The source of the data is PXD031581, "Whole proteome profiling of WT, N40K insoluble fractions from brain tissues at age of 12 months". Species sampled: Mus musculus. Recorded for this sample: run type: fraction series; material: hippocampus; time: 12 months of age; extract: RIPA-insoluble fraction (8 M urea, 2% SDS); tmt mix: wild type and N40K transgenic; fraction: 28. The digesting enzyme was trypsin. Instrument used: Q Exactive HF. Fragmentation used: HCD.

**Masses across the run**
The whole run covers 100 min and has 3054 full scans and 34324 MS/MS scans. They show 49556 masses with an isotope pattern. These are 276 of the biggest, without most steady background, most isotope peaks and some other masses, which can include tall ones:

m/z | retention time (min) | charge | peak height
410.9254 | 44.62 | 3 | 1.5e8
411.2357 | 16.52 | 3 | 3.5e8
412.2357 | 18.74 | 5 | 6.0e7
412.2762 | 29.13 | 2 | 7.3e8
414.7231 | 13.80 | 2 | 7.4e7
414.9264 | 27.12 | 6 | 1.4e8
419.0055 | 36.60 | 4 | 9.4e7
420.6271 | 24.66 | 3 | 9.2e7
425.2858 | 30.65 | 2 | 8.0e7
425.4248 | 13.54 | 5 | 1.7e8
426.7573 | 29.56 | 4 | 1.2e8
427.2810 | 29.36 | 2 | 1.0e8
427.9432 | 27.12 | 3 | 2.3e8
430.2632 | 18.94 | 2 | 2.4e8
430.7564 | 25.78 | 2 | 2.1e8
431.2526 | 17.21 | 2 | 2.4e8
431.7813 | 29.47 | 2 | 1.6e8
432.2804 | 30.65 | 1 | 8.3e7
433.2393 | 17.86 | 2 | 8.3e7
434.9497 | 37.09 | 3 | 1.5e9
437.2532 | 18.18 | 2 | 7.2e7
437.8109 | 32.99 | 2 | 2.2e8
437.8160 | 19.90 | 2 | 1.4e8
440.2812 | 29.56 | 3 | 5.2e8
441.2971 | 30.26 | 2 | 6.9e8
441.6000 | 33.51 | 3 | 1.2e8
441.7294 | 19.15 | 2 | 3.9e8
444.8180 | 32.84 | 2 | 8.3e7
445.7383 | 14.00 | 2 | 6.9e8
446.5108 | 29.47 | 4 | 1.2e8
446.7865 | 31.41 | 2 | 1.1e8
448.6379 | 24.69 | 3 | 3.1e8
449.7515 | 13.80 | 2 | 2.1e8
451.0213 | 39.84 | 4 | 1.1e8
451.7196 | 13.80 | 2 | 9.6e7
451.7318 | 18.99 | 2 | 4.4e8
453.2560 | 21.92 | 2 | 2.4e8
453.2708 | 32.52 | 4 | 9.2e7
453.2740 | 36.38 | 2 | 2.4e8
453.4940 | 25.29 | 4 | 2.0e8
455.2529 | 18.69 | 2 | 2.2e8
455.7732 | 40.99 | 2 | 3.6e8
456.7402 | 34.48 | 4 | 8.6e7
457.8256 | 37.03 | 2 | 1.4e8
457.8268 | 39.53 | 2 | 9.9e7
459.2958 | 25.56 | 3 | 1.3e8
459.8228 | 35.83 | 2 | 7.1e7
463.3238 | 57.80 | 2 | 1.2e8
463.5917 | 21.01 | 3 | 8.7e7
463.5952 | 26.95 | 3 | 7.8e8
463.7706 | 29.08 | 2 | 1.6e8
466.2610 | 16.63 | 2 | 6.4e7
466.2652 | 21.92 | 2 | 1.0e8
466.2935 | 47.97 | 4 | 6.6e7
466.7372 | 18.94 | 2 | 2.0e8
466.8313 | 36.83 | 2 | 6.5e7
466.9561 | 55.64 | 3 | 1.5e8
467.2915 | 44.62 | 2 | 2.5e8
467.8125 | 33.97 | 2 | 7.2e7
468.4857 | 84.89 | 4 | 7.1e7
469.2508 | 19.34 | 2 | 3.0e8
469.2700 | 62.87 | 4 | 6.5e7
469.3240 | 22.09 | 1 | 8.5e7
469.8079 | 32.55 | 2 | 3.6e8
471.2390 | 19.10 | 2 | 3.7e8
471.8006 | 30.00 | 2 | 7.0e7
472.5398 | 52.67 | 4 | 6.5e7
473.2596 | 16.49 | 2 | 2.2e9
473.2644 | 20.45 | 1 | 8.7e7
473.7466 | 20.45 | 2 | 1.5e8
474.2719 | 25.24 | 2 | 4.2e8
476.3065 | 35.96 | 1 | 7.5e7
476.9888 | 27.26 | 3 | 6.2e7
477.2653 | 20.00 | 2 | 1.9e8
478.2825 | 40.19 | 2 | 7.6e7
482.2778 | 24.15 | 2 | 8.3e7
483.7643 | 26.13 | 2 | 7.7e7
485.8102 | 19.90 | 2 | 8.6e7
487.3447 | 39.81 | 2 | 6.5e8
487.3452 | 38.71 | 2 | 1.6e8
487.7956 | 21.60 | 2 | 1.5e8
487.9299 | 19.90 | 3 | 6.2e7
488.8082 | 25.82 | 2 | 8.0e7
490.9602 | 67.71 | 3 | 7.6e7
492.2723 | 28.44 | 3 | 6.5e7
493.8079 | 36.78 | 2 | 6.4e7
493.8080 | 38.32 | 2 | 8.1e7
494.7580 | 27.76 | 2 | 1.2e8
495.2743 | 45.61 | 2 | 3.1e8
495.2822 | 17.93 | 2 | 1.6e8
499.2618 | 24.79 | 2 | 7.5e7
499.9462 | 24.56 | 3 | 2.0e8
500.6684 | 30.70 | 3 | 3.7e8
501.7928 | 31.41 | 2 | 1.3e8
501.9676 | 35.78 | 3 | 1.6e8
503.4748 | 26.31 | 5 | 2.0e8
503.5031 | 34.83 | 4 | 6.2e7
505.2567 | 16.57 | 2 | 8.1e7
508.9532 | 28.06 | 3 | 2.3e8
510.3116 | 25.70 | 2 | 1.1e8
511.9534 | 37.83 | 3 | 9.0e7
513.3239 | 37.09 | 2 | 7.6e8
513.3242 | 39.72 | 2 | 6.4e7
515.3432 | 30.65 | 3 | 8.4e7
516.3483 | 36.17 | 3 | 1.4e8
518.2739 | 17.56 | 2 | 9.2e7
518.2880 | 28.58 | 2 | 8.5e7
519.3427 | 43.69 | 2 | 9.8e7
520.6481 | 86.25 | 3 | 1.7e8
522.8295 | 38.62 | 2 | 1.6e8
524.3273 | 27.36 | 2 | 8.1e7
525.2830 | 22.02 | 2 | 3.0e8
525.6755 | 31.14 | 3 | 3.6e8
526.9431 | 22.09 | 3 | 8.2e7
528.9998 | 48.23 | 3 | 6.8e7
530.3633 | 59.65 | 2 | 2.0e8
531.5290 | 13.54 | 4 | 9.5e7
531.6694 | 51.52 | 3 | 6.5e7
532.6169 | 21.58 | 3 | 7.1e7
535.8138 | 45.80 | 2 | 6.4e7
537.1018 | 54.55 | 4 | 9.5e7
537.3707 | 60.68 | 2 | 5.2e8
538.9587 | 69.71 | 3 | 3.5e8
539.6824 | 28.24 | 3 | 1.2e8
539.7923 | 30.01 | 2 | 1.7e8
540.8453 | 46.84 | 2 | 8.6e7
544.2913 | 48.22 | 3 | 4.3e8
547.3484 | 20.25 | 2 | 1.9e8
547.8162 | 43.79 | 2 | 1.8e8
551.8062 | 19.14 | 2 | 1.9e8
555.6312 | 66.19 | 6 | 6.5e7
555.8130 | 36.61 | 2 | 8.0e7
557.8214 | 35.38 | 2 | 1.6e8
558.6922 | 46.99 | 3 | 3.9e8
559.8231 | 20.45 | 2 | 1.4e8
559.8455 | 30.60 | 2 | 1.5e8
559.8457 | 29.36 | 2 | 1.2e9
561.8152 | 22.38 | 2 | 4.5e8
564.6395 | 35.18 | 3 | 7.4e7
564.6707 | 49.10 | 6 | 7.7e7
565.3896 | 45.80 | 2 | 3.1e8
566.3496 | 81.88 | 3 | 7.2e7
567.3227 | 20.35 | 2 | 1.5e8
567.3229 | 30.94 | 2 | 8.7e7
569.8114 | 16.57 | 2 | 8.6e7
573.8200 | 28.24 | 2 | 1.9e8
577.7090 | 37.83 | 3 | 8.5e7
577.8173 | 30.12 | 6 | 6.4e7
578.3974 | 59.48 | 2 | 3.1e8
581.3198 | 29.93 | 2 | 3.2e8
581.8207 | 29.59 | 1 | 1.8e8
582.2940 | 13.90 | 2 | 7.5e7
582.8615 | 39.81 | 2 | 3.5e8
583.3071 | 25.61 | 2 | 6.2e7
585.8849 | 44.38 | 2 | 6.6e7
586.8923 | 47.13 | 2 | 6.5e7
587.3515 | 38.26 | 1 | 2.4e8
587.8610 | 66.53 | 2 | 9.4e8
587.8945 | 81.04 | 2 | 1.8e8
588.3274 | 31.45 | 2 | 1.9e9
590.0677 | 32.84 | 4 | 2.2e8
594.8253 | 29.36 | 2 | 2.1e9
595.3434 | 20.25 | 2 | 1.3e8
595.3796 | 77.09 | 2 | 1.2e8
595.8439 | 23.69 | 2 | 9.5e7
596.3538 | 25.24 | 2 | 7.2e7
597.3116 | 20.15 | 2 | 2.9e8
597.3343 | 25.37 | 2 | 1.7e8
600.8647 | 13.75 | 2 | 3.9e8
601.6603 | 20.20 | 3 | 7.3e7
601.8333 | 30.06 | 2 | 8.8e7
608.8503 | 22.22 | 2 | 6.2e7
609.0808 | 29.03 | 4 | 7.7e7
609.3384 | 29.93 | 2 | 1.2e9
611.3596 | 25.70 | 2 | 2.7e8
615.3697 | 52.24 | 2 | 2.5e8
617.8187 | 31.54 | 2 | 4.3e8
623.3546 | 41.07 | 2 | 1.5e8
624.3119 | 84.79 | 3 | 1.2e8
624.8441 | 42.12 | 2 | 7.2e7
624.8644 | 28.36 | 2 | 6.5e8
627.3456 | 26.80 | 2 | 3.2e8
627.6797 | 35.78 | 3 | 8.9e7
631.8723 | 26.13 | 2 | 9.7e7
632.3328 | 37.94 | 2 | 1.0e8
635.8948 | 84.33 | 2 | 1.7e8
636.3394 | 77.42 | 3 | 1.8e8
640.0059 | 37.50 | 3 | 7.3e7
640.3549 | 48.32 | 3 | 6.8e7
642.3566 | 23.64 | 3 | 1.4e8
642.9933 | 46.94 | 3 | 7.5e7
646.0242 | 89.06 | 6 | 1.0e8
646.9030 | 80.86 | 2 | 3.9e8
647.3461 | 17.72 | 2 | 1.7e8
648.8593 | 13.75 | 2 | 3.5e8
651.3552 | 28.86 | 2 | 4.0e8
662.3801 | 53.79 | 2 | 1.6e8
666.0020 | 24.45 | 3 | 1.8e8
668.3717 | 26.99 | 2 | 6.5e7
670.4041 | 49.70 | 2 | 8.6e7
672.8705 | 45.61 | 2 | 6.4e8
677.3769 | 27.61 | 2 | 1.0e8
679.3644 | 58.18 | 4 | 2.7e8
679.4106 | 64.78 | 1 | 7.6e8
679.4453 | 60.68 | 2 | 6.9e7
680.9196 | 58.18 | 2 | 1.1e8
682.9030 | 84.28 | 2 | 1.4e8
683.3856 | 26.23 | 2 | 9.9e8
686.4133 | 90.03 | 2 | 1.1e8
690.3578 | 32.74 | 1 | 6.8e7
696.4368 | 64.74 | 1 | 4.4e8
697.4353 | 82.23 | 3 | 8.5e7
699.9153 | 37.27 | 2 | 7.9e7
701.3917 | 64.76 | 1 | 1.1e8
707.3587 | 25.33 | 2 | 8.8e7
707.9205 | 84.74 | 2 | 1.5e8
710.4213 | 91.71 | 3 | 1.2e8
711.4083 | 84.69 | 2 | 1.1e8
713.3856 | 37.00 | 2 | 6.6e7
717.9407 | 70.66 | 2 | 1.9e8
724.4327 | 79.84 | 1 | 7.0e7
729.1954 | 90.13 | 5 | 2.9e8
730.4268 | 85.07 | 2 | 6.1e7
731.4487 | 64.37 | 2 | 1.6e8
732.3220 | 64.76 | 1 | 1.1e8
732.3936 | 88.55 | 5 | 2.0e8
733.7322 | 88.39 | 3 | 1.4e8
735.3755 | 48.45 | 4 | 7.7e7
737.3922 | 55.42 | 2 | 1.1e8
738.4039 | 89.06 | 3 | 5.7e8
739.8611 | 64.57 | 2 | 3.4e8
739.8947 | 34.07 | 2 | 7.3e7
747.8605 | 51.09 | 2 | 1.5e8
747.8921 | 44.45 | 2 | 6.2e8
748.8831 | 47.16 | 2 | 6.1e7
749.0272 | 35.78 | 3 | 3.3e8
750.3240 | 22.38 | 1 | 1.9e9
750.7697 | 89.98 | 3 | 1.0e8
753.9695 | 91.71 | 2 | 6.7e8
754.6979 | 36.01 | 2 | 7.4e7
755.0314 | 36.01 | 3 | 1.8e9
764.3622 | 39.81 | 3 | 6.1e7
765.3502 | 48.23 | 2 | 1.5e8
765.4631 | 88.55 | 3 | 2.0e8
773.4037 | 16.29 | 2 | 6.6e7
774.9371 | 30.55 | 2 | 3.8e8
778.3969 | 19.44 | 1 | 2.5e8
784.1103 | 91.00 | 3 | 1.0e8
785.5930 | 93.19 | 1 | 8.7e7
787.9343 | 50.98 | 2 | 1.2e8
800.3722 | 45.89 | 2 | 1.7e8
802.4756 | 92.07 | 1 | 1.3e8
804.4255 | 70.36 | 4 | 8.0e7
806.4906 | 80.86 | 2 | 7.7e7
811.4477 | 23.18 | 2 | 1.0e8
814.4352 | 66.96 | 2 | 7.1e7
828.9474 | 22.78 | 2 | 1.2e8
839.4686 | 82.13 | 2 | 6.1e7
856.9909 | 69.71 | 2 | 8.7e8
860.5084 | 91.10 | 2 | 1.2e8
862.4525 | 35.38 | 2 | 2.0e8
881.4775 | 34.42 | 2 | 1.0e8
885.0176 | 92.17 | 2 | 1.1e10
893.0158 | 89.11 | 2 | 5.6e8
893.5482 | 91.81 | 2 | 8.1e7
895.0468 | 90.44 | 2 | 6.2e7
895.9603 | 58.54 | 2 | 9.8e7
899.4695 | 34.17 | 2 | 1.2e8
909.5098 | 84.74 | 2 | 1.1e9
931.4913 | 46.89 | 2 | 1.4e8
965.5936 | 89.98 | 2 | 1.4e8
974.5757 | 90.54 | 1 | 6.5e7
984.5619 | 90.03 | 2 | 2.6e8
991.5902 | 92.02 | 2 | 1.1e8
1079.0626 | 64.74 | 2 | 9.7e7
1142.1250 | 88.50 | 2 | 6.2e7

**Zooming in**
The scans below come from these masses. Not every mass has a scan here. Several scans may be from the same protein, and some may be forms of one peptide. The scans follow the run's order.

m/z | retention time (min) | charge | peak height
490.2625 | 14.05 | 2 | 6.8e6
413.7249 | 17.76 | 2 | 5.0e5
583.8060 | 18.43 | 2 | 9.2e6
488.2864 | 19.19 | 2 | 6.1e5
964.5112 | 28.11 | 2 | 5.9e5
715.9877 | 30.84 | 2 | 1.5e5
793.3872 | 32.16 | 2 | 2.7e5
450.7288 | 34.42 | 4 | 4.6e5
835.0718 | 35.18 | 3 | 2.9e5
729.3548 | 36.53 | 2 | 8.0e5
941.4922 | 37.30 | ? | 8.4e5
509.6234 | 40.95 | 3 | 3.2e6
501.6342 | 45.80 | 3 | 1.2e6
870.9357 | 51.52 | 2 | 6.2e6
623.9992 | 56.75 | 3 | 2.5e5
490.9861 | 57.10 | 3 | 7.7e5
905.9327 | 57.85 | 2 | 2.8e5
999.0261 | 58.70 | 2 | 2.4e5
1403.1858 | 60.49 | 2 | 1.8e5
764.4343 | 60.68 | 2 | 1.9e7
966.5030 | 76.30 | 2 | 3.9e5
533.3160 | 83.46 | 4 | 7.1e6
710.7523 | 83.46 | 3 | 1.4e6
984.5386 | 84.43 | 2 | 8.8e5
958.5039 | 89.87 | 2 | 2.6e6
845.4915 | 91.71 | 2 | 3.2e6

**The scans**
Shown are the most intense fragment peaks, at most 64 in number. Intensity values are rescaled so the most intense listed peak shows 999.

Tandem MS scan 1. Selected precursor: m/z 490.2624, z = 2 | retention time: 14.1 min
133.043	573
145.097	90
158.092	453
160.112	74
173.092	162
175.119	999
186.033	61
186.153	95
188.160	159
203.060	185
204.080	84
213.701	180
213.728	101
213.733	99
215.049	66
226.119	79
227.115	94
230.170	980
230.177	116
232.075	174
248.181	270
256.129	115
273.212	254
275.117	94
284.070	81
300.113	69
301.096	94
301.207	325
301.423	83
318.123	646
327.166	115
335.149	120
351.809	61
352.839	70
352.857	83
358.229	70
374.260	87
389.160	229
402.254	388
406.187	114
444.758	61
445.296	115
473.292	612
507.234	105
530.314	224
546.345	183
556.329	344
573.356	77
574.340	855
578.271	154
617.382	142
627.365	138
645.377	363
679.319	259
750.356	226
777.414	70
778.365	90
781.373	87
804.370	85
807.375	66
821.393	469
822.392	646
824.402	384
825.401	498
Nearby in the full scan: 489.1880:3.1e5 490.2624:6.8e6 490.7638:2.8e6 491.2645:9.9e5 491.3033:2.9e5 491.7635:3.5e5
Ranking:
- [+229.1629]-ATATAC[+57.0215]R - secure
Protein: Basement membrane-specific heparan sulfate proteoglycan core protein (Hspg2, Q05793)
Peak assignments:
y1	175.119
whole tag	230.170
b4	574.340
y2-NH3	318.123
b3	473.292
immonium C(cam)	133.043
y1-NH3	158.092
b2	402.254
b5	645.377
b4-H2O	556.329
b1	301.207
y6	679.319
a1	273.212
y3-NH3	389.160
a4	546.345
internal-AC[+57.0215]	232.075
internal-TA	173.092
y5	578.271
a5	617.382
b5-H2O	627.365
y2	335.149
a3	445.296
y3	406.187
y4	507.234
internal-TA-CO	145.097
a2	374.260
internal-AC[+57.0215]-CO	204.080

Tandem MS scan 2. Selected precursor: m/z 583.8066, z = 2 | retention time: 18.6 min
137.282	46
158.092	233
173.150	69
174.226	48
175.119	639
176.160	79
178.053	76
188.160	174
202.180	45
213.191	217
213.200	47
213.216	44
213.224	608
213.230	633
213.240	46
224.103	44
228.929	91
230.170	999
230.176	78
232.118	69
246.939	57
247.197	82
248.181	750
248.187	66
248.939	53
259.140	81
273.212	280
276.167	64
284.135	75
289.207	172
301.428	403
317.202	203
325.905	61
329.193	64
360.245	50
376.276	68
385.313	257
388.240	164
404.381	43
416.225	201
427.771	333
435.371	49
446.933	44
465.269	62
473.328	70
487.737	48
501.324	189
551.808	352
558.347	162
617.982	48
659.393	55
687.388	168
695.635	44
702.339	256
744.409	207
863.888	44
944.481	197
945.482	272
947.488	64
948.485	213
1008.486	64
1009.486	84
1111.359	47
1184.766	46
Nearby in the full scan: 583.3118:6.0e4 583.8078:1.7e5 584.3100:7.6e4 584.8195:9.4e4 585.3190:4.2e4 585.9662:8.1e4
Ranking:
- [+229.1629]-SAIGEGM[+15.9949]TR - secure
Protein: V-type proton ATPase subunit B, brain isoform (Atp6v1b2, P62814) (or a close relative)
Peak assignments:
whole tag	230.170
y1	175.119
parent-CH4SO^2+	551.808
y1-NH3	158.092
b6	744.409
b1	317.202
y4-CH4SO	416.225
b3	501.324
a1	289.207
b5	687.388
b2	388.240
b4	558.347
y2-NH3	259.140
a3	473.328
y2	276.167
a5	659.393
a2	360.245

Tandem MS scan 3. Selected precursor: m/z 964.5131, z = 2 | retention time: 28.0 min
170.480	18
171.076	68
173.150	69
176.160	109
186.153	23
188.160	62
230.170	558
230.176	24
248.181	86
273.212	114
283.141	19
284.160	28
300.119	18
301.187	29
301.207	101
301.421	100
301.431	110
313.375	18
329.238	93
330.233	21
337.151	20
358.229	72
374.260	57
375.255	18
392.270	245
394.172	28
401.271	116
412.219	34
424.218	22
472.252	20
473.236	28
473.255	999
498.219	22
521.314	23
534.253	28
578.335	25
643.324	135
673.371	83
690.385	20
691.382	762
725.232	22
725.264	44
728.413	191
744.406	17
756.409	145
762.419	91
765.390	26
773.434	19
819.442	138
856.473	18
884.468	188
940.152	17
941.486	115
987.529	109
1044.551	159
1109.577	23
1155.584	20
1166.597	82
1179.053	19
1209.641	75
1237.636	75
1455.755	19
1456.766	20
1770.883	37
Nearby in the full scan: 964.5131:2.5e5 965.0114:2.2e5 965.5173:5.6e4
Ranking: no confident match

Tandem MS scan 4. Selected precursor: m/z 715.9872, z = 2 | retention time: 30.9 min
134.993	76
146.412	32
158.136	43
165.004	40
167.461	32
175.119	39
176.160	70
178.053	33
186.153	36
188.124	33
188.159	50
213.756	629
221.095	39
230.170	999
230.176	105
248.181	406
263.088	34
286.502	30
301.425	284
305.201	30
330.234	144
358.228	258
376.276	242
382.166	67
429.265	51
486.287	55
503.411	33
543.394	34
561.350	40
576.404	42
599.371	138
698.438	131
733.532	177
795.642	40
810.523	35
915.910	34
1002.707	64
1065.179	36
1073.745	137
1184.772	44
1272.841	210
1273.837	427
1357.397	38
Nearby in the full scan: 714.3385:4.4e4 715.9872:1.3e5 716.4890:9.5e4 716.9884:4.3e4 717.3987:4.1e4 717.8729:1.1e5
Ranking:
- [+229.1629]-QAGLVK[+229.1629]K[+229.1629] - secure
Protein: V-type proton ATPase subunit B, brain isoform (Atp6v1b2, P62814) (or a close relative)
Peak assignments:
whole tag	230.170
b1	358.228
y1	376.276
y2	733.532
a1	330.234
b4	599.371
y6	1073.745
b5	698.438
y5	1002.707
b3	486.287
b2	429.265

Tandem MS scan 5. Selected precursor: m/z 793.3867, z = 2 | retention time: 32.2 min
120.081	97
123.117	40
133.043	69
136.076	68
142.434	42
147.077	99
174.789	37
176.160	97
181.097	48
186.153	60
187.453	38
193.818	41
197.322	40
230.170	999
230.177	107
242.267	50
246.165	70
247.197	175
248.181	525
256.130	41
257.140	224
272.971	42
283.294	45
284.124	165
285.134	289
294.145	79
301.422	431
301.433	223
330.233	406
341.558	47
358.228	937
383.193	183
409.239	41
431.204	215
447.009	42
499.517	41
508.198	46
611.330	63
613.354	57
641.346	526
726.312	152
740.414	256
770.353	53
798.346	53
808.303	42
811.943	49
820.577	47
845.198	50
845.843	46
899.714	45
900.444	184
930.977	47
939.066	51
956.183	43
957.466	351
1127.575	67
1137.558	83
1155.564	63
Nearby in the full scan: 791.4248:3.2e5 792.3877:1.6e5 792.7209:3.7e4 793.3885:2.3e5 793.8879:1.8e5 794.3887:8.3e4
Ranking:
- [+229.1629]-QPGEVC[+57.0215]GPTHFQ - secure
Protein: Basement membrane-specific heparan sulfate proteoglycan core protein (Hspg2, Q05793)
Peak assignments:
whole tag	230.170
b1	358.228
b4	641.346
a1	330.233
b7	957.466
b5	740.414
y3	431.204
b6	900.444
internal-PGEV	383.193
internal-PGE	284.124
y1	147.077
immonium F	120.081
b9-H2O	1137.558
y2	294.145
immonium C(cam)	133.043
a9	1127.575
b9	1155.564
a4	613.354
internal-GPT	256.130

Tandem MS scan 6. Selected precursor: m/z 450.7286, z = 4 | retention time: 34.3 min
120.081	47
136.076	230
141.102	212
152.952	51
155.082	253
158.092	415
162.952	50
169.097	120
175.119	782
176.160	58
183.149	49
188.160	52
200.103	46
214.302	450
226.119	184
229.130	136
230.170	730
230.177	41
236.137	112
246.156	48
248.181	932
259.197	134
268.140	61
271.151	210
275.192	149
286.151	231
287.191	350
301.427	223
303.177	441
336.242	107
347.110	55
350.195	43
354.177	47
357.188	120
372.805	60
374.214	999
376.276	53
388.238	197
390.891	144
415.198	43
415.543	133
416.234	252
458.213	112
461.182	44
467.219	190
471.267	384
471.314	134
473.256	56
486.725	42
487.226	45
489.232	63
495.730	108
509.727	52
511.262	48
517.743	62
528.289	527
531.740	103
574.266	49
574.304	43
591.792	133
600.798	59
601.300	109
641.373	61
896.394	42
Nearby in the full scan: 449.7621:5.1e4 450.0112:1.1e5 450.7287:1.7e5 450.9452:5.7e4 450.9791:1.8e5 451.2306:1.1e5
Ranking:
- [+229.1629]-GEAGAQGPMGPSGPAGAR picked at isotope +3 - probable
- [+229.1629]-GEAGAQ[+0.9840]GPMGPSGPAGAR picked at isotope +2 - outside chance
Protein: Collagen alpha-1(II) chain (Col2a1, P28481)
Peak assignments under the best match:
y4	374.214
y1	175.119
whole tag	230.170
y6	528.289
y3	303.177
y1-NH3	158.092
y5	471.267
b1	287.191
internal-GP	155.082
b2	416.234
y3-NH3	286.151
internal-PA-CO	141.102
a2	388.238
internal-GPA	226.119
y2-NH3	229.130
a1	259.197
y13^2+	591.792
y4-NH3	357.188
internal-PA	169.097
y5^2+	236.137
y2	246.156
y6-NH3	511.262
internal-AQGP	354.177
internal-AQ	200.103

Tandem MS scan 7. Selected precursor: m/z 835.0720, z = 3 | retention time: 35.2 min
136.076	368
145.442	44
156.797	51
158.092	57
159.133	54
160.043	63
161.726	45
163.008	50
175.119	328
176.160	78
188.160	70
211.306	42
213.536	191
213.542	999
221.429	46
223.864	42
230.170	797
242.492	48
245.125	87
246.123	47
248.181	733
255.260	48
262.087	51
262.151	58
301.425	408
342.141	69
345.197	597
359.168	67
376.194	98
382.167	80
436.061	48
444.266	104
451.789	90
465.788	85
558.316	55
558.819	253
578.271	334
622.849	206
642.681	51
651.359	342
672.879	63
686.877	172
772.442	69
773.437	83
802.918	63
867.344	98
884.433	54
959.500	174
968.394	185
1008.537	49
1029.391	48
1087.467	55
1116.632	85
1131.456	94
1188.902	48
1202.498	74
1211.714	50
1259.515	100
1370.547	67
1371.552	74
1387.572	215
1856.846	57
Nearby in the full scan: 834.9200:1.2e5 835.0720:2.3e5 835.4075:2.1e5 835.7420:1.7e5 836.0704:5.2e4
Ranking:
- [+229.1629]-DVK[+229.1629]EADQGAYTC[+57.0215]EAMNSR - secure
Protein: Basement membrane-specific heparan sulfate proteoglycan core protein (Hspg2, Q05793)
Peak assignments:
whole tag	230.170
b1	345.197
immonium Y	136.076
b8^2+	651.359
y5	578.271
y1	175.119
b6^2+	558.819
y12	1387.572
b7^2+	622.849
y8	968.394
b9^2+	686.877
b2	444.266
y11	1259.515
y3	376.194
y7	867.344
y9	1131.456
y2-NH3	245.125
b4^2+	465.788
b6	1116.632
y12-NH3 isotope	1371.552
y10	1202.498
y12-NH3	1370.547
y3-NH3	359.168
y2	262.151
y1-NH3	158.092
internal-TC[+57.0215]	262.087

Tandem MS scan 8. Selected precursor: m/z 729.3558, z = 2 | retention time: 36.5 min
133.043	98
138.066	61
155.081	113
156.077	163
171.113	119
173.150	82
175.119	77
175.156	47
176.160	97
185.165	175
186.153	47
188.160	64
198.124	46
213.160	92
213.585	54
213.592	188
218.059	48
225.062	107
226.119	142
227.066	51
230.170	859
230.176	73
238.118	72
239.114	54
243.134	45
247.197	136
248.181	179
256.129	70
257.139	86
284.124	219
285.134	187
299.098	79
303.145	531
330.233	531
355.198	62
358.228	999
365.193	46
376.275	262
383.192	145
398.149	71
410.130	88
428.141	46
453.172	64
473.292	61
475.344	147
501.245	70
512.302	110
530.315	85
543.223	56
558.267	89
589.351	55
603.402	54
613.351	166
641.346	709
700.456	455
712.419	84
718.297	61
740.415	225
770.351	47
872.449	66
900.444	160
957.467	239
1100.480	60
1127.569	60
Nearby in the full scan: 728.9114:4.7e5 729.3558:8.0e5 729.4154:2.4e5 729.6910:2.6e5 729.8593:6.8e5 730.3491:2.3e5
Compared with scan 5, the neutral mass is about 128.06 Da lighter. The peaks in common include that scan's b1, b4, b5, b6 and b7. Moved by the same mass: that scan's y3 to 303.145 (y2 here).
Ranking:
- [+229.1629]-QPGEVC[+57.0215]GPTHF - secure
Protein: Basement membrane-specific heparan sulfate proteoglycan core protein (Hspg2, Q05793)
Peak assignments:
b1	358.228
whole tag	230.170
b4	641.346
a1	330.233
y2	303.145
b7	957.467
b5	740.415
internal-PGE	284.124
y2-H2O	285.134
a4	613.351
b6	900.444
internal-PGEV	383.192
b3	512.302
immonium C(cam)	133.043
y5	558.267
a5	712.419
internal-GPT-H2O	238.118
internal-GPT	256.129
y4	501.245
a6	872.449
y6	718.297
y10	1100.480
internal-PGEVC[+57.0215]	543.223

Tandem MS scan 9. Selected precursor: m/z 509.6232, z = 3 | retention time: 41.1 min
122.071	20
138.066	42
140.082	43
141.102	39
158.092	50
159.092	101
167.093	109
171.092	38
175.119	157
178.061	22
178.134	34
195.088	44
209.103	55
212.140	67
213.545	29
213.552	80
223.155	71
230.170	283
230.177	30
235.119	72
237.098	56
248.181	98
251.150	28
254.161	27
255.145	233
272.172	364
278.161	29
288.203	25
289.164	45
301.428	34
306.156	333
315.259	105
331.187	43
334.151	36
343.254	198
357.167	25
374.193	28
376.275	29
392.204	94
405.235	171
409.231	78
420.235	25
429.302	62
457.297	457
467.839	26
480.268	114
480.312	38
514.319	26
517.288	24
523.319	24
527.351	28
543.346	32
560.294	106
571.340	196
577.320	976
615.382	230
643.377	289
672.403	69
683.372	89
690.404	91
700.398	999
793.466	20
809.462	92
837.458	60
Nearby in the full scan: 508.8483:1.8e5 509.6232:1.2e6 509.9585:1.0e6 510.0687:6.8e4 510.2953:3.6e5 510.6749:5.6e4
Ranking:
- [+229.1629]-LNWGHIPAHPR - secure
Protein: Basement membrane-specific heparan sulfate proteoglycan core protein (Hspg2, Q05793)
Peak assignments:
b4	700.398
y5	577.320
b2	457.297
y2	272.172
internal-PAH	306.156
b3	643.377
whole tag	230.170
y2-NH3	255.145
a3	615.382
b1	343.254
y1	175.119
y4	480.268
internal-GH-CO	167.093
y5-NH3	560.294
a1	315.259
immonium W	159.092
y3-NH3	392.204
a5	809.462
y6	690.404
b4-NH3	683.372
y3	409.231
internal-HP	235.119
internal-HI-CO	223.155
a4	672.403
a2	429.302
b5	837.458
internal-AH	209.103
y1-NH3	158.092
y5^2+	289.164
internal-GH	195.088
internal-HI	251.150
y2-H2O	254.161

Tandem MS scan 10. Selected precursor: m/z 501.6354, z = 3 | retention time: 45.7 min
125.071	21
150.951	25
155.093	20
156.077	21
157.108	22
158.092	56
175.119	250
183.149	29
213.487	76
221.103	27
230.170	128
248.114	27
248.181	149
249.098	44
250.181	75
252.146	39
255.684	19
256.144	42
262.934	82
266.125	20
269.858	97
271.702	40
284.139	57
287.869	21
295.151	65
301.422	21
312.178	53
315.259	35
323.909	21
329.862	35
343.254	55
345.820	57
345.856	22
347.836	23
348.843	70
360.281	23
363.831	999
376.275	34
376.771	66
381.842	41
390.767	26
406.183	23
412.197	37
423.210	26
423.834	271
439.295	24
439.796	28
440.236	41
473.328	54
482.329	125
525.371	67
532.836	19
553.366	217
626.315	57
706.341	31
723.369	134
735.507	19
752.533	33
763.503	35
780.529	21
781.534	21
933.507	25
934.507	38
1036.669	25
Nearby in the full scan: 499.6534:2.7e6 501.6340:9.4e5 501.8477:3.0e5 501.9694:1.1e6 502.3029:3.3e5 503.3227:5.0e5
Ranking:
- [+229.1629]-LRAPLPWQHR - secure
Protein: Basement membrane-specific heparan sulfate proteoglycan core protein (Hspg2, Q05793)
Peak assignments:
y1	175.119
b3-NH3	553.366
y5	723.369
whole tag	230.170
b2-NH3	482.329
b2^2+	250.181
y2-NH3	295.151
y4	626.315
y1-NH3	158.092
b1	343.254
y2	312.178
y3	440.236
internal-PWQ	412.197
b5-NH3	763.503
a1	315.259
a5	752.533
y5-NH3	706.341
y3-NH3	423.210
b5^2+	390.767
y7	933.507
b6^2+	439.295
y1-H2O	157.108
b5	780.529

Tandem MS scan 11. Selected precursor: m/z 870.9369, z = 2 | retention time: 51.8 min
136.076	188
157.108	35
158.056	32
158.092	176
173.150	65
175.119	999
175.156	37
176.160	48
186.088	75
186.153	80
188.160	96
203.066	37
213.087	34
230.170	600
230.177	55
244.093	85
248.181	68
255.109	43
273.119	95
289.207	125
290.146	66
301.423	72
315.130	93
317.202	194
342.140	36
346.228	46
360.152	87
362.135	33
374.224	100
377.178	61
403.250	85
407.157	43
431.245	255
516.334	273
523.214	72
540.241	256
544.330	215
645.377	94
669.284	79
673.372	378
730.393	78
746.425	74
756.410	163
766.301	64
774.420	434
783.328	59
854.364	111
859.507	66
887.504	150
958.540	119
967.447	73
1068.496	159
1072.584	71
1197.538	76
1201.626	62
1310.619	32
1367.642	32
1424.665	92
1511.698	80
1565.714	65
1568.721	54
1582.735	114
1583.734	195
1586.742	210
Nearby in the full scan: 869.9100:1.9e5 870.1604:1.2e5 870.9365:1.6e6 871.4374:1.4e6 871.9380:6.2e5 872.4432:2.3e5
Ranking:
- [+229.1629]-SGGIETIANEYSDR - secure
Protein: Heat shock 70 kDa protein 4L (Hspa4l, P48722)
Peak assignments:
y1	175.119
whole tag	230.170
b6	774.420
b5	673.372
a4	516.334
y4	540.241
b3	431.245
b4	544.330
b1	317.202
immonium Y	136.076
y1-NH3	158.092
b6-H2O	756.410
y9	1068.496
b7	887.504
a1	289.207
b8	958.540
y7	854.364
b2	374.224
y2-NH3	273.119
a5	645.377
internal-ANE	315.130
y13	1424.665
y3-NH3	360.152
a3	403.250
internal-NE	244.093
y5	669.284
y10	1197.538
internal-AN	186.088
a6	746.425
y8	967.447
y4-NH3	523.214
b9	1072.584
y2	290.146
a7	859.507
y6-NH3	766.301
b10	1201.626
y3	377.178
y6	783.328
a2	346.228
internal-NEY	407.157
internal-SD	203.066
y1-H2O	157.108
y12	1367.642
y11	1310.619

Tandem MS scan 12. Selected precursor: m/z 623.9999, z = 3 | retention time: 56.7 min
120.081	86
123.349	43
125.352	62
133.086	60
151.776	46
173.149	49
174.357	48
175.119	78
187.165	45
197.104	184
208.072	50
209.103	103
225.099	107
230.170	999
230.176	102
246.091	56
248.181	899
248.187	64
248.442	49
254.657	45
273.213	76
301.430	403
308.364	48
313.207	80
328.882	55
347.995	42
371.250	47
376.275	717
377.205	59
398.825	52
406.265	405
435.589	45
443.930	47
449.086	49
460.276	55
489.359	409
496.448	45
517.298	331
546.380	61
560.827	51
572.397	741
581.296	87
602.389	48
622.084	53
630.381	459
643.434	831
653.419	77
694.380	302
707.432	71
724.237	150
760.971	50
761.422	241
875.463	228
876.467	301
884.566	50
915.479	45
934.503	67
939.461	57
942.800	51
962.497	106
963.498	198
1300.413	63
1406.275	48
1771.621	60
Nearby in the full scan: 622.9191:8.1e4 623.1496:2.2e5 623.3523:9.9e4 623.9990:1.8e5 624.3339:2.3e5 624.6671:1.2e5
Ranking:
- [+229.1629]-M[+15.9949]FGLMNSHAM[+15.9949]LK[+229.1629] - secure
Protein: Basement membrane-specific heparan sulfate proteoglycan core protein (Hspg2, Q05793)
Peak assignments:
whole tag	230.170
y4-CH4SO	643.434
y3-CH4SO	572.397
y1	376.275
b4-CH4SO	630.381
y2	489.359
b3-CH4SO	517.298
b4	694.380
b5-CH4SO	761.422
b6-CH4SO	875.463
b7-CH4SO	962.497
b3	581.296
immonium F	120.081
y4	707.432
b1	377.205
b6	939.461
b2-CH4SO	460.276

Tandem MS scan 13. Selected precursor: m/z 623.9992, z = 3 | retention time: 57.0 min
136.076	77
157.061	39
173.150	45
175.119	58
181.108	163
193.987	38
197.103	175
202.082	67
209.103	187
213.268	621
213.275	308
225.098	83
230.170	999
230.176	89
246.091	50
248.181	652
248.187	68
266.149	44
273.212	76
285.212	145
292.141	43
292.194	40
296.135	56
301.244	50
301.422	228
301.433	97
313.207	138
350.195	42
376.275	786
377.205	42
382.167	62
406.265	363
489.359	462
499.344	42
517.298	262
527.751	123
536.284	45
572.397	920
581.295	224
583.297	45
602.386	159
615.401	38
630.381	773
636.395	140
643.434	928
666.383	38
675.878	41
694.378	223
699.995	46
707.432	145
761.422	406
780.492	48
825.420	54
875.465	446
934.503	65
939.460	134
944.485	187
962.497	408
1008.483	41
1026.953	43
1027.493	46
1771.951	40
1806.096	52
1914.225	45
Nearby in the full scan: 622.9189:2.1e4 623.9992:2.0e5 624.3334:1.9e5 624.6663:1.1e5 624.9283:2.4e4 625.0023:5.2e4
The same precursor as scan 12 and at about the same time. The peaks in common include scan 12's b1, b3, b4, b6, y1, y2 and y4.
Ranking:
- [+229.1629]-M[+15.9949]FGLMNSHAM[+15.9949]LK[+229.1629] - secure
Protein: Basement membrane-specific heparan sulfate proteoglycan core protein (Hspg2, Q05793)
Peak assignments:
whole tag	230.170
y4-CH4SO	643.434
y3-CH4SO	572.397
y1	376.275
b4-CH4SO	630.381
y2	489.359
b6-CH4SO	875.465
b7-CH4SO	962.497
b5-CH4SO	761.422
b3-CH4SO	517.298
b3	581.295
b4	694.378
y4	707.432
y3	636.395
b6	939.460
b5	825.420
y5-CH4SO	780.492
b1	377.205
b7-H2O	1008.483
a4	666.383

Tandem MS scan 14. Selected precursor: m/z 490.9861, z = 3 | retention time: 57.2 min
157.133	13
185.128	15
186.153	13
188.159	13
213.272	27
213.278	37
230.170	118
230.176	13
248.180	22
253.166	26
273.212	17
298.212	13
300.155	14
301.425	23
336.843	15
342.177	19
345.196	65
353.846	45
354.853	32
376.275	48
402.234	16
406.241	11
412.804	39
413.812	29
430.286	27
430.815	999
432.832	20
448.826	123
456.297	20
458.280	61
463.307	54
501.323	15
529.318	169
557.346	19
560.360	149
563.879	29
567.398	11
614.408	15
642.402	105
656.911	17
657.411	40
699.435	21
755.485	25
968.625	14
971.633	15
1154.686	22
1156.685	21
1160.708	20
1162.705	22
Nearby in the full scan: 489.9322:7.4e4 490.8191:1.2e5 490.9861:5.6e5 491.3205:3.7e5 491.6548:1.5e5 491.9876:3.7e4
Ranking:
- [+229.1629]-DLALLRPSK[+229.1629] - secure
Protein: Pecanex-like protein 3 (Pcnx3, Q8VI59)
Peak assignments:
b3	529.318
y3	560.360
whole tag	230.170
b4	642.402
b1	345.196
b2	458.280
y2	463.307
y1	376.275
y8^2+	563.879
a2	430.286
b5	755.485
y4-NH3	699.435
b6^2+	456.297
a3	501.323
a4	614.408
internal-LAL	298.212

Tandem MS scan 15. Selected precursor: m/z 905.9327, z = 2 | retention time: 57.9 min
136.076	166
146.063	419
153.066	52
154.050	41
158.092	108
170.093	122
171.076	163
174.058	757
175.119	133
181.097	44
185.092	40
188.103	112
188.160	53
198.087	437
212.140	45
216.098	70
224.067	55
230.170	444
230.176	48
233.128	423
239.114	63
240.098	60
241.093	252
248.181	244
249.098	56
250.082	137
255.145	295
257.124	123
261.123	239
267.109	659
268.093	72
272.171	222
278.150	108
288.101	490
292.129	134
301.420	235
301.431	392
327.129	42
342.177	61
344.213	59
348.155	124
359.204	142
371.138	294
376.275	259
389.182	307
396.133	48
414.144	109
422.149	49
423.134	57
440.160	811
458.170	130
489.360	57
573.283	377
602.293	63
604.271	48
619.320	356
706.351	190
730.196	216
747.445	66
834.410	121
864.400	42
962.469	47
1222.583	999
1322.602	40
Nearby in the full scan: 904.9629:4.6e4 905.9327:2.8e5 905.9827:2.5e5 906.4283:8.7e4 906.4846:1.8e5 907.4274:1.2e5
Ranking:
- [+42.0106]-MNTSIPYQQSPYSPR - probable
Protein: Actin-binding LIM protein 3 (Ablim3, Q69ZX8)
Peak assignments:
y10	1222.583
b1	174.058
b2	288.101
a1	146.063
y5	619.320
internal-PYQ	389.182
y2-NH3	255.145
b3-H2O	371.138
y2	272.171
y6	706.351
immonium Y	136.076
y3	359.204
y1	175.119
b4-H2O	458.170
internal-SPY	348.155
y7	834.410
y1-NH3	158.092
y5-NH3	602.293
y3-NH3	342.177
internal-PYQQS	604.271
y8	962.469
Likely co-fragmented peptide: [+229.1629]-NNDYQSIEELK[+229.1629]/2 at m/z 905.98, with y1 376.275, y2 489.360, b3 573.283, y4 747.445, b5 864.400, b9 1322.602

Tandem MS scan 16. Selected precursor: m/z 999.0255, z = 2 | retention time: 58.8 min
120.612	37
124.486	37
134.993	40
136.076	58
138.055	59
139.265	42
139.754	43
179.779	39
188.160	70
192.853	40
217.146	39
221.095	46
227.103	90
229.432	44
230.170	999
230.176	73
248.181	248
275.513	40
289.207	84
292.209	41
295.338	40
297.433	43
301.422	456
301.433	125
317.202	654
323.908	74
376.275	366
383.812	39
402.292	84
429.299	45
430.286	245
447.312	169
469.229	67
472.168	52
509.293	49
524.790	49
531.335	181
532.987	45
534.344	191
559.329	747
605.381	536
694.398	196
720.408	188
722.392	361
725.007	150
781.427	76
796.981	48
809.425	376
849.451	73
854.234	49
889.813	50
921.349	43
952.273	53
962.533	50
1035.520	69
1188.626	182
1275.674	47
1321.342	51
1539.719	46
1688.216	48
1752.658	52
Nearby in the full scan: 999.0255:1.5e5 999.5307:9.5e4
Ranking:
- [+229.1629]-SIEYSPQ[+0.9840]LEDASAK[+229.1629] - secure
Protein: Basement membrane-specific heparan sulfate proteoglycan core protein (Hspg2, Q05793)
Peak assignments:
whole tag	230.170
b3	559.329
b1	317.202
y4	605.381
b5	809.425
y1	376.275
b4	722.392
b2	430.286
a4	694.398
y3	534.344
y5	720.408
y9	1188.626
a3	531.335
y2	447.312
internal-PQ[+0.9840]	227.103
a1	289.207
a2	402.292
a5	781.427
y6	849.451
b7	1035.520
internal-PQ[+0.9840]LE	469.229
immonium Y	136.076
y7	962.533
y2-H2O	429.299

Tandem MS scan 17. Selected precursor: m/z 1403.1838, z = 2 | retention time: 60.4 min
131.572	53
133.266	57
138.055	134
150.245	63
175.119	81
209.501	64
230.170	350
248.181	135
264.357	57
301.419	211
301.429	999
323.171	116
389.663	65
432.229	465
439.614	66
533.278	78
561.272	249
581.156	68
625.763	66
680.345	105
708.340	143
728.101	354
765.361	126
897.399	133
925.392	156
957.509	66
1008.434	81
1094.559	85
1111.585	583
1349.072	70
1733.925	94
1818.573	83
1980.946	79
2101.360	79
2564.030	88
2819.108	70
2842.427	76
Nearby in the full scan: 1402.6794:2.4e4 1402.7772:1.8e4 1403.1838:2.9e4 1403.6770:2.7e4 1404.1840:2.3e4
Ranking:
- [+229.1629]-SDEFGC[+57.0215]M[+15.9949]PPQVVTPPQQSIQASR picked at isotope +1 - favoured
- [+229.1629]-SDEFGC[+57.0215]MP[+15.9949]PQVVTPPQQSIQASR picked at isotope +1 - outside chance
- [+229.1629]-SDEFGC[+57.0215]MPP[+15.9949]QVVTPPQQSIQASR picked at isotope +1 - outside chance
Protein: Basement membrane-specific heparan sulfate proteoglycan core protein (Hspg2, Q05793)
Peak assignments under the best match:
y10	1111.585
b2	432.229
whole tag	230.170
b3	561.272
b6	925.392
b4	708.340
a6	897.399
b5	765.361
internal-PPQ	323.171
a4	680.345
y10-NH3	1094.559
b7-CH4SO	1008.434
y1	175.119
a3	533.278

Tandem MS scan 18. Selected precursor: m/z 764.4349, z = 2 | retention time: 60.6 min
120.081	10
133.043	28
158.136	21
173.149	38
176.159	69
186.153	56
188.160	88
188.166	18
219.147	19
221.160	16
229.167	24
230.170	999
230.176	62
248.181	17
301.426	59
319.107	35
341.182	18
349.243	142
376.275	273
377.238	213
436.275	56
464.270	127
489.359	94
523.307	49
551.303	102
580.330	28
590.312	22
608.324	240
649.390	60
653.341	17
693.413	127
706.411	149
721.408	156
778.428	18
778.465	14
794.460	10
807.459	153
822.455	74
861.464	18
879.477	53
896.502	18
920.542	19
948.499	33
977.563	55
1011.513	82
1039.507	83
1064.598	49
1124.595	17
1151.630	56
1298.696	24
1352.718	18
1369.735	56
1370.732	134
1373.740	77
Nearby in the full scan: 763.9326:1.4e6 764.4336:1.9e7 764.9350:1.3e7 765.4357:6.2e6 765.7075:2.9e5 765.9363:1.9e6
Ranking:
- [+229.1629]-FSSGITGC[+57.0215]IK[+229.1629] - secure
Protein: Basement membrane-specific heparan sulfate proteoglycan core protein (Hspg2, Q05793)
Peak assignments:
whole tag	230.170
y1	376.275
b4	608.324
b1	377.238
b5	721.408
y5	807.459
y4	706.411
a1	349.243
b2	464.270
a5	693.413
b3	551.303
y2	489.359
b8	1039.507
a8	1011.513
b6	822.455
y3	649.390
a2	436.275
y9	1151.630
y7	977.563
b7	879.477
a3	523.307
y8	1064.598
internal-TGC[+57.0215]	319.107
immonium C(cam)	133.043
a4	580.330
b4-H2O	590.312
y6	920.542
b7-H2O	861.464
immonium F	120.081
a6	794.460

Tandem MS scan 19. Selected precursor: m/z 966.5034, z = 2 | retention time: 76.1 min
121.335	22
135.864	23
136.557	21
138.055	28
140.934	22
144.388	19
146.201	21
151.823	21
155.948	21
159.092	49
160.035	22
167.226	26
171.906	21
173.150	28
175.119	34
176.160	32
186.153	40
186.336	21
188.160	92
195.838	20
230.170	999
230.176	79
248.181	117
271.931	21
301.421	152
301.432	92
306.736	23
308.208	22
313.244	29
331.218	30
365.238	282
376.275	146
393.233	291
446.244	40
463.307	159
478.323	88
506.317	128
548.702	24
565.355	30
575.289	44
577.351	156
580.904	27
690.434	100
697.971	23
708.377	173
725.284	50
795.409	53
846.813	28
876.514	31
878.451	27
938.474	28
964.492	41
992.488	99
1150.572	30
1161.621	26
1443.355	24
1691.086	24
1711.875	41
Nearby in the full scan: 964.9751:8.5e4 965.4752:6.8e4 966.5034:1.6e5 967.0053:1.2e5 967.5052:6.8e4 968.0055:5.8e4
Ranking:
- [+229.1629]-YISDSM[+15.9949]NWLNSK[+229.1629] - secure
Protein: Heat shock 70 kDa protein 4L (Hspa4l, P48722)
Peak assignments:
whole tag	230.170
b1	393.233
a1	365.238
b4	708.377
y2	463.307
y3	577.351
y1	376.275
b2	506.317
y4	690.434
b7-CH4SO	992.488
a2	478.323
b5	795.409
immonium W	159.092
y5	876.514
a3	565.355
b6-CH4SO	878.451

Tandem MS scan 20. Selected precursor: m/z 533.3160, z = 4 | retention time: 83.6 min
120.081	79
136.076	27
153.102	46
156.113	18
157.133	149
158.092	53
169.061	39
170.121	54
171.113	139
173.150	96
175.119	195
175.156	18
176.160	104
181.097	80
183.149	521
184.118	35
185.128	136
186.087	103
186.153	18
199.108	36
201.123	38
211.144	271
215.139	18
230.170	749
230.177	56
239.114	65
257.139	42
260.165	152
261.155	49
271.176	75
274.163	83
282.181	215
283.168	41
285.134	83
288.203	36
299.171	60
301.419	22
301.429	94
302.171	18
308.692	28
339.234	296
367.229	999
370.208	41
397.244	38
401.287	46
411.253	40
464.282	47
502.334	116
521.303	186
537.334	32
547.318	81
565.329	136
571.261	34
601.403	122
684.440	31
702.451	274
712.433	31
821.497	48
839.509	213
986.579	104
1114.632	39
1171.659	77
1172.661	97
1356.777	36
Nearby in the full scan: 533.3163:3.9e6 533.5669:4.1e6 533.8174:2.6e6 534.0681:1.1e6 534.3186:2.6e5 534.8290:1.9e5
Ranking:
- [+229.1629]-HPTPLALGQFHTVTLLR - secure
Protein: Basement membrane-specific heparan sulfate proteoglycan core protein (Hspg2, Q05793)
Peak assignments:
b1	367.229
whole tag	230.170
internal-PL-CO	183.149
a1	339.234
y6	702.451
internal-PL	211.144
internal-PLA	282.181
y7	839.509
y1	175.119
internal-LA-CO	157.133
internal-LG	171.113
internal-LA	185.128
b3	565.329
y5	601.403
y4	502.334
y8	986.579
internal-GQ	186.087
y10 isotope	1172.661
b3-H2O^2+	274.163
internal-FH	285.134
b3-H2O	547.318
internal-PT-H2O	181.097
immonium F	120.081
y10	1171.659
y2-NH3	271.176
internal-HT	239.114
internal-LGQ	299.171
y1-NH3	158.092
y7-H2O	821.497
b2	464.282
y3	401.287
internal-FH-CO	257.139
internal-ALGQ	370.208
b3^2+	283.168
y7-H2O^2+	411.253
y9	1114.632
internal-TV	201.123
internal-PT	199.108
y2	288.203
b1^2+	184.118
a3	537.334
y6-H2O	684.440
internal-TL	215.139
internal-TVT	302.171

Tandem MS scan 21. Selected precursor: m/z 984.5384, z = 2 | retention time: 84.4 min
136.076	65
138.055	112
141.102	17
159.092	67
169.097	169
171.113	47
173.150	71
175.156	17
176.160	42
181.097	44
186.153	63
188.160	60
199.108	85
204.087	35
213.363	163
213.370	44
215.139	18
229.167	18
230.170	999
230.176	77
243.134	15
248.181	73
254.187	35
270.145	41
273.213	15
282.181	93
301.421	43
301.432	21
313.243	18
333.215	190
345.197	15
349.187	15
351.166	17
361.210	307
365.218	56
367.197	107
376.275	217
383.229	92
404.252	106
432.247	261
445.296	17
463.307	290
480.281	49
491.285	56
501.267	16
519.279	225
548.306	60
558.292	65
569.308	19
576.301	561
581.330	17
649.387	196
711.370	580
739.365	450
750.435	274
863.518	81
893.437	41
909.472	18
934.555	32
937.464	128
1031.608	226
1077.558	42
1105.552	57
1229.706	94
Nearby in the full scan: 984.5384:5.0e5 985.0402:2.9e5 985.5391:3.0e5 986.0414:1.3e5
Ranking:
- [+229.1629]-MASGYPTPAITWSK[+229.1629] - secure
Protein: Basement membrane-specific heparan sulfate proteoglycan core protein (Hspg2, Q05793)
Peak assignments:
whole tag	230.170
a5	711.370
b4	576.301
b5	739.365
b1	361.210
y2	463.307
y4	750.435
b2	432.247
y7	1031.608
b3	519.279
y1	376.275
y3	649.387
a1	333.215
internal-PA	169.097
b7	937.464
internal-PTPA	367.197
a2	404.252
y9	1229.706
internal-PAI	282.181
internal-TPAI	383.229
internal-PT	199.108
y5	863.518
immonium W	159.092
immonium Y	136.076
b4-H2O	558.292
a4	548.306
b9	1105.552
a3	491.285
internal-PTPAI	480.281
internal-PT-CO	171.113
internal-PT-H2O	181.097
a9	1077.558
internal-TPA	270.145
y6	934.555
internal-PAITW	569.308
a7	909.472
internal-IT	215.139
internal-PA-CO	141.102
internal-PTPAIT	581.330
y2-H2O	445.296
b3-H2O	501.267

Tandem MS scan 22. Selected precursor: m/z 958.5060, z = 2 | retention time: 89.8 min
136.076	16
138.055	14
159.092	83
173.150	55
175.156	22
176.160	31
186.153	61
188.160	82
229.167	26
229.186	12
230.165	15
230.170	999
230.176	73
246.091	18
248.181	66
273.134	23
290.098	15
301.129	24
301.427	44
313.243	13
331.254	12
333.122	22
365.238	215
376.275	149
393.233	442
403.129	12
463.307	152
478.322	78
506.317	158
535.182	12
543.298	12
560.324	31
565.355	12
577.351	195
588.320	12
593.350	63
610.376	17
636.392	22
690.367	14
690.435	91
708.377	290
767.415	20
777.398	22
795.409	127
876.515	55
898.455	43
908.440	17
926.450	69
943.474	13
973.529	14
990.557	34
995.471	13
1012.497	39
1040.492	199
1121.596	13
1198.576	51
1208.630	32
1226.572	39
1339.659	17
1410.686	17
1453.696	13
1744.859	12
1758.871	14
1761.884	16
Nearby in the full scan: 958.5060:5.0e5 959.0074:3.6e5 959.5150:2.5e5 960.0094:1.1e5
Against scan 19, this peptide measures about 15.99 Da lighter. The peaks in common include scan 19's b2, b4, b5, y1, y2, y3, y4 and y5.
Ranking:
- [+229.1629]-YISDSMNWLNSK[+229.1629] - secure
Protein: Heat shock 70 kDa protein 4L (Hspa4l, P48722)
Peak assignments:
whole tag	230.170
b1	393.233
b4	708.377
a1	365.238
b7	1040.492
y3	577.351
b2	506.317
y2	463.307
y1	376.275
b5	795.409
y4	690.435
immonium W	159.092
a2	478.322
b6	926.450
b3	593.350
y5	876.515
a8	1198.576
a6	898.455
b8	1226.572
a7	1012.497
y6	990.557
y8	1208.630
y3-NH3	560.324
internal-NW	301.129
internal-NW-CO	273.134
internal-SMN	333.122
b5-H2O	777.398
a5	767.415
internal-MN	246.091
y10	1410.686
b9	1339.659
b6-H2O	908.440
immonium Y	136.076
internal-SDS	290.098
b4-H2O	690.367
y6-NH3	973.529
y7	1121.596
b10	1453.696
a3	565.355

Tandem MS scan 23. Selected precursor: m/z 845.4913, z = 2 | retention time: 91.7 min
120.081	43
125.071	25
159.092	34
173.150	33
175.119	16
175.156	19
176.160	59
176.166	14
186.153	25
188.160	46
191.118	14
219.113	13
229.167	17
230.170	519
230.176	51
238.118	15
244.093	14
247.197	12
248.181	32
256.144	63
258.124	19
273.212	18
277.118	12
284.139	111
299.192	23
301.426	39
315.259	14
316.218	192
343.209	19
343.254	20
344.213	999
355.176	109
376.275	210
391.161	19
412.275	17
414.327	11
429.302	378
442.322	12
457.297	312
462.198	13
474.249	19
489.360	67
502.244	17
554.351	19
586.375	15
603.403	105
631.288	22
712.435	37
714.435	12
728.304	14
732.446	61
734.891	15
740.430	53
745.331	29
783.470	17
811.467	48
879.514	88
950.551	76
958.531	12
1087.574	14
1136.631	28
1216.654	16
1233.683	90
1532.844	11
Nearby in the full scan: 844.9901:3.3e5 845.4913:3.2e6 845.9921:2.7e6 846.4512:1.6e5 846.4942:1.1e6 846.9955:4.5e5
Ranking:
- [+229.1629]-NIPWAFENIK[+229.1629] - secure
Protein: Protein mono-ADP-ribosyltransferase PARP4 (Parp4, E9PYK3)
Peak assignments:
b1	344.213
whole tag	230.170
a2	429.302
b2	457.297
y1	376.275
a1	316.218
internal-PW	284.139
internal-PWA	355.176
y3	603.403
y8	1233.683
y5	879.514
y6	950.551
y2	489.360
internal-PW-CO	256.144
y4	732.446
b4	740.430
b5	811.467
immonium F	120.081
a4	712.435
immonium W	159.092
internal-PWAFEN	745.331
y7	1136.631
internal-PWAFE	631.288
internal-WA	258.124
b3	554.351
internal-FEN	391.161
a5	783.470
internal-PWAF	502.244
y8-NH3	1216.654
y3-NH3	586.375
internal-EN	244.093
b7	1087.574
internal-AF-CO	191.118
internal-AF	219.113
internal-AFEN	462.198
internal-FE	277.118
y4-H2O	714.435
b6	958.531

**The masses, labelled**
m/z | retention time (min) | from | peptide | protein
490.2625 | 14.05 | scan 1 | [+229.1629]-ATATAC[+57.0215]R | Hspg2
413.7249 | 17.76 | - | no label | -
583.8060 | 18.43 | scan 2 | [+229.1629]-SAIGEGM[+15.9949]TR | Atp6v1b2 (or a close relative)
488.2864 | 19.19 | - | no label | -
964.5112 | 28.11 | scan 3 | no label | -
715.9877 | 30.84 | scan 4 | [+229.1629]-QAGLVK[+229.1629]K[+229.1629] | Atp6v1b2 (or a close relative)
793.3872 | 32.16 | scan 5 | [+229.1629]-QPGEVC[+57.0215]GPTHFQ | Hspg2
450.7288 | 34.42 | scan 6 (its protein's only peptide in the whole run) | [+229.1629]-GEAGAQGPMGPSGPAGAR picked at isotope +3 | Col2a1 (rests on one peptide)
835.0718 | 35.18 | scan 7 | [+229.1629]-DVK[+229.1629]EADQGAYTC[+57.0215]EAMNSR | Hspg2
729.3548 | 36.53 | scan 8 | [+229.1629]-QPGEVC[+57.0215]GPTHF | Hspg2
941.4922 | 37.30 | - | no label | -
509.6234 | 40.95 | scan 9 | [+229.1629]-LNWGHIPAHPR | Hspg2
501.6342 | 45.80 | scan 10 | [+229.1629]-LRAPLPWQHR | Hspg2
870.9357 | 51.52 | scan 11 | [+229.1629]-SGGIETIANEYSDR | Hspa4l
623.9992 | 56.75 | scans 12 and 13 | [+229.1629]-M[+15.9949]FGLMNSHAM[+15.9949]LK[+229.1629] | Hspg2
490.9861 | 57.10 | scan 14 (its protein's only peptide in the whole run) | [+229.1629]-DLALLRPSK[+229.1629] | Pcnx3 (rests on one peptide)
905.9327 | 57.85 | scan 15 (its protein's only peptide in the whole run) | [+42.0106]-MNTSIPYQQSPYSPR | Ablim3 (rests on one peptide)
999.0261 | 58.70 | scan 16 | [+229.1629]-SIEYSPQ[+0.9840]LEDASAK[+229.1629] | Hspg2
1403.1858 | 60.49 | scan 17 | [+229.1629]-SDEFGC[+57.0215]M[+15.9949]PPQVVTPPQQSIQASR picked at isotope +1 (site uncertain) | Hspg2
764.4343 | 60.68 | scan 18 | [+229.1629]-FSSGITGC[+57.0215]IK[+229.1629] | Hspg2
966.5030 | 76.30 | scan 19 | [+229.1629]-YISDSM[+15.9949]NWLNSK[+229.1629] | Hspa4l
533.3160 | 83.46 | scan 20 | [+229.1629]-HPTPLALGQFHTVTLLR | Hspg2
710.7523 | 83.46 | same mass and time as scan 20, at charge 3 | [+229.1629]-HPTPLALGQFHTVTLLR | Hspg2
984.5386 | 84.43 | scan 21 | [+229.1629]-MASGYPTPAITWSK[+229.1629] | Hspg2
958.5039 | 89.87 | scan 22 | [+229.1629]-YISDSMNWLNSK[+229.1629] | Hspa4l
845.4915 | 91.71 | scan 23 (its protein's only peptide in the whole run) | [+229.1629]-NIPWAFENIK[+229.1629] | Parp4 (rests on one peptide)

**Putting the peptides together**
- Scans 1, 5, 7, 8, 9, 10, 12, 13, 16, 17, 18, 20 and 21: 12 peptides of Basement membrane-specific heparan sulfate proteoglycan core protein (Hspg2, Q05793). These scans cover residues 93-106, 363-374, 398-420, 442-452, 468-485, 806-812, 2481-2492, 2569-2578, 2918-2931, 3066-3082 and 3664-3673 of its 3707 residues.
- Scans 2 and 4: 2 peptides of V-type proton ATPase subunit B, brain isoform (Atp6v1b2, P62814). These scans cover residues 209-215 and 404-412 of its 511 residues. Each could also come from a close relative.
- Scans 11, 19 and 22: 2 peptides of Heat shock 70 kDa protein 4L (Hspa4l, P48722). These scans cover residues 20-33 and 740-751 of its 838 residues.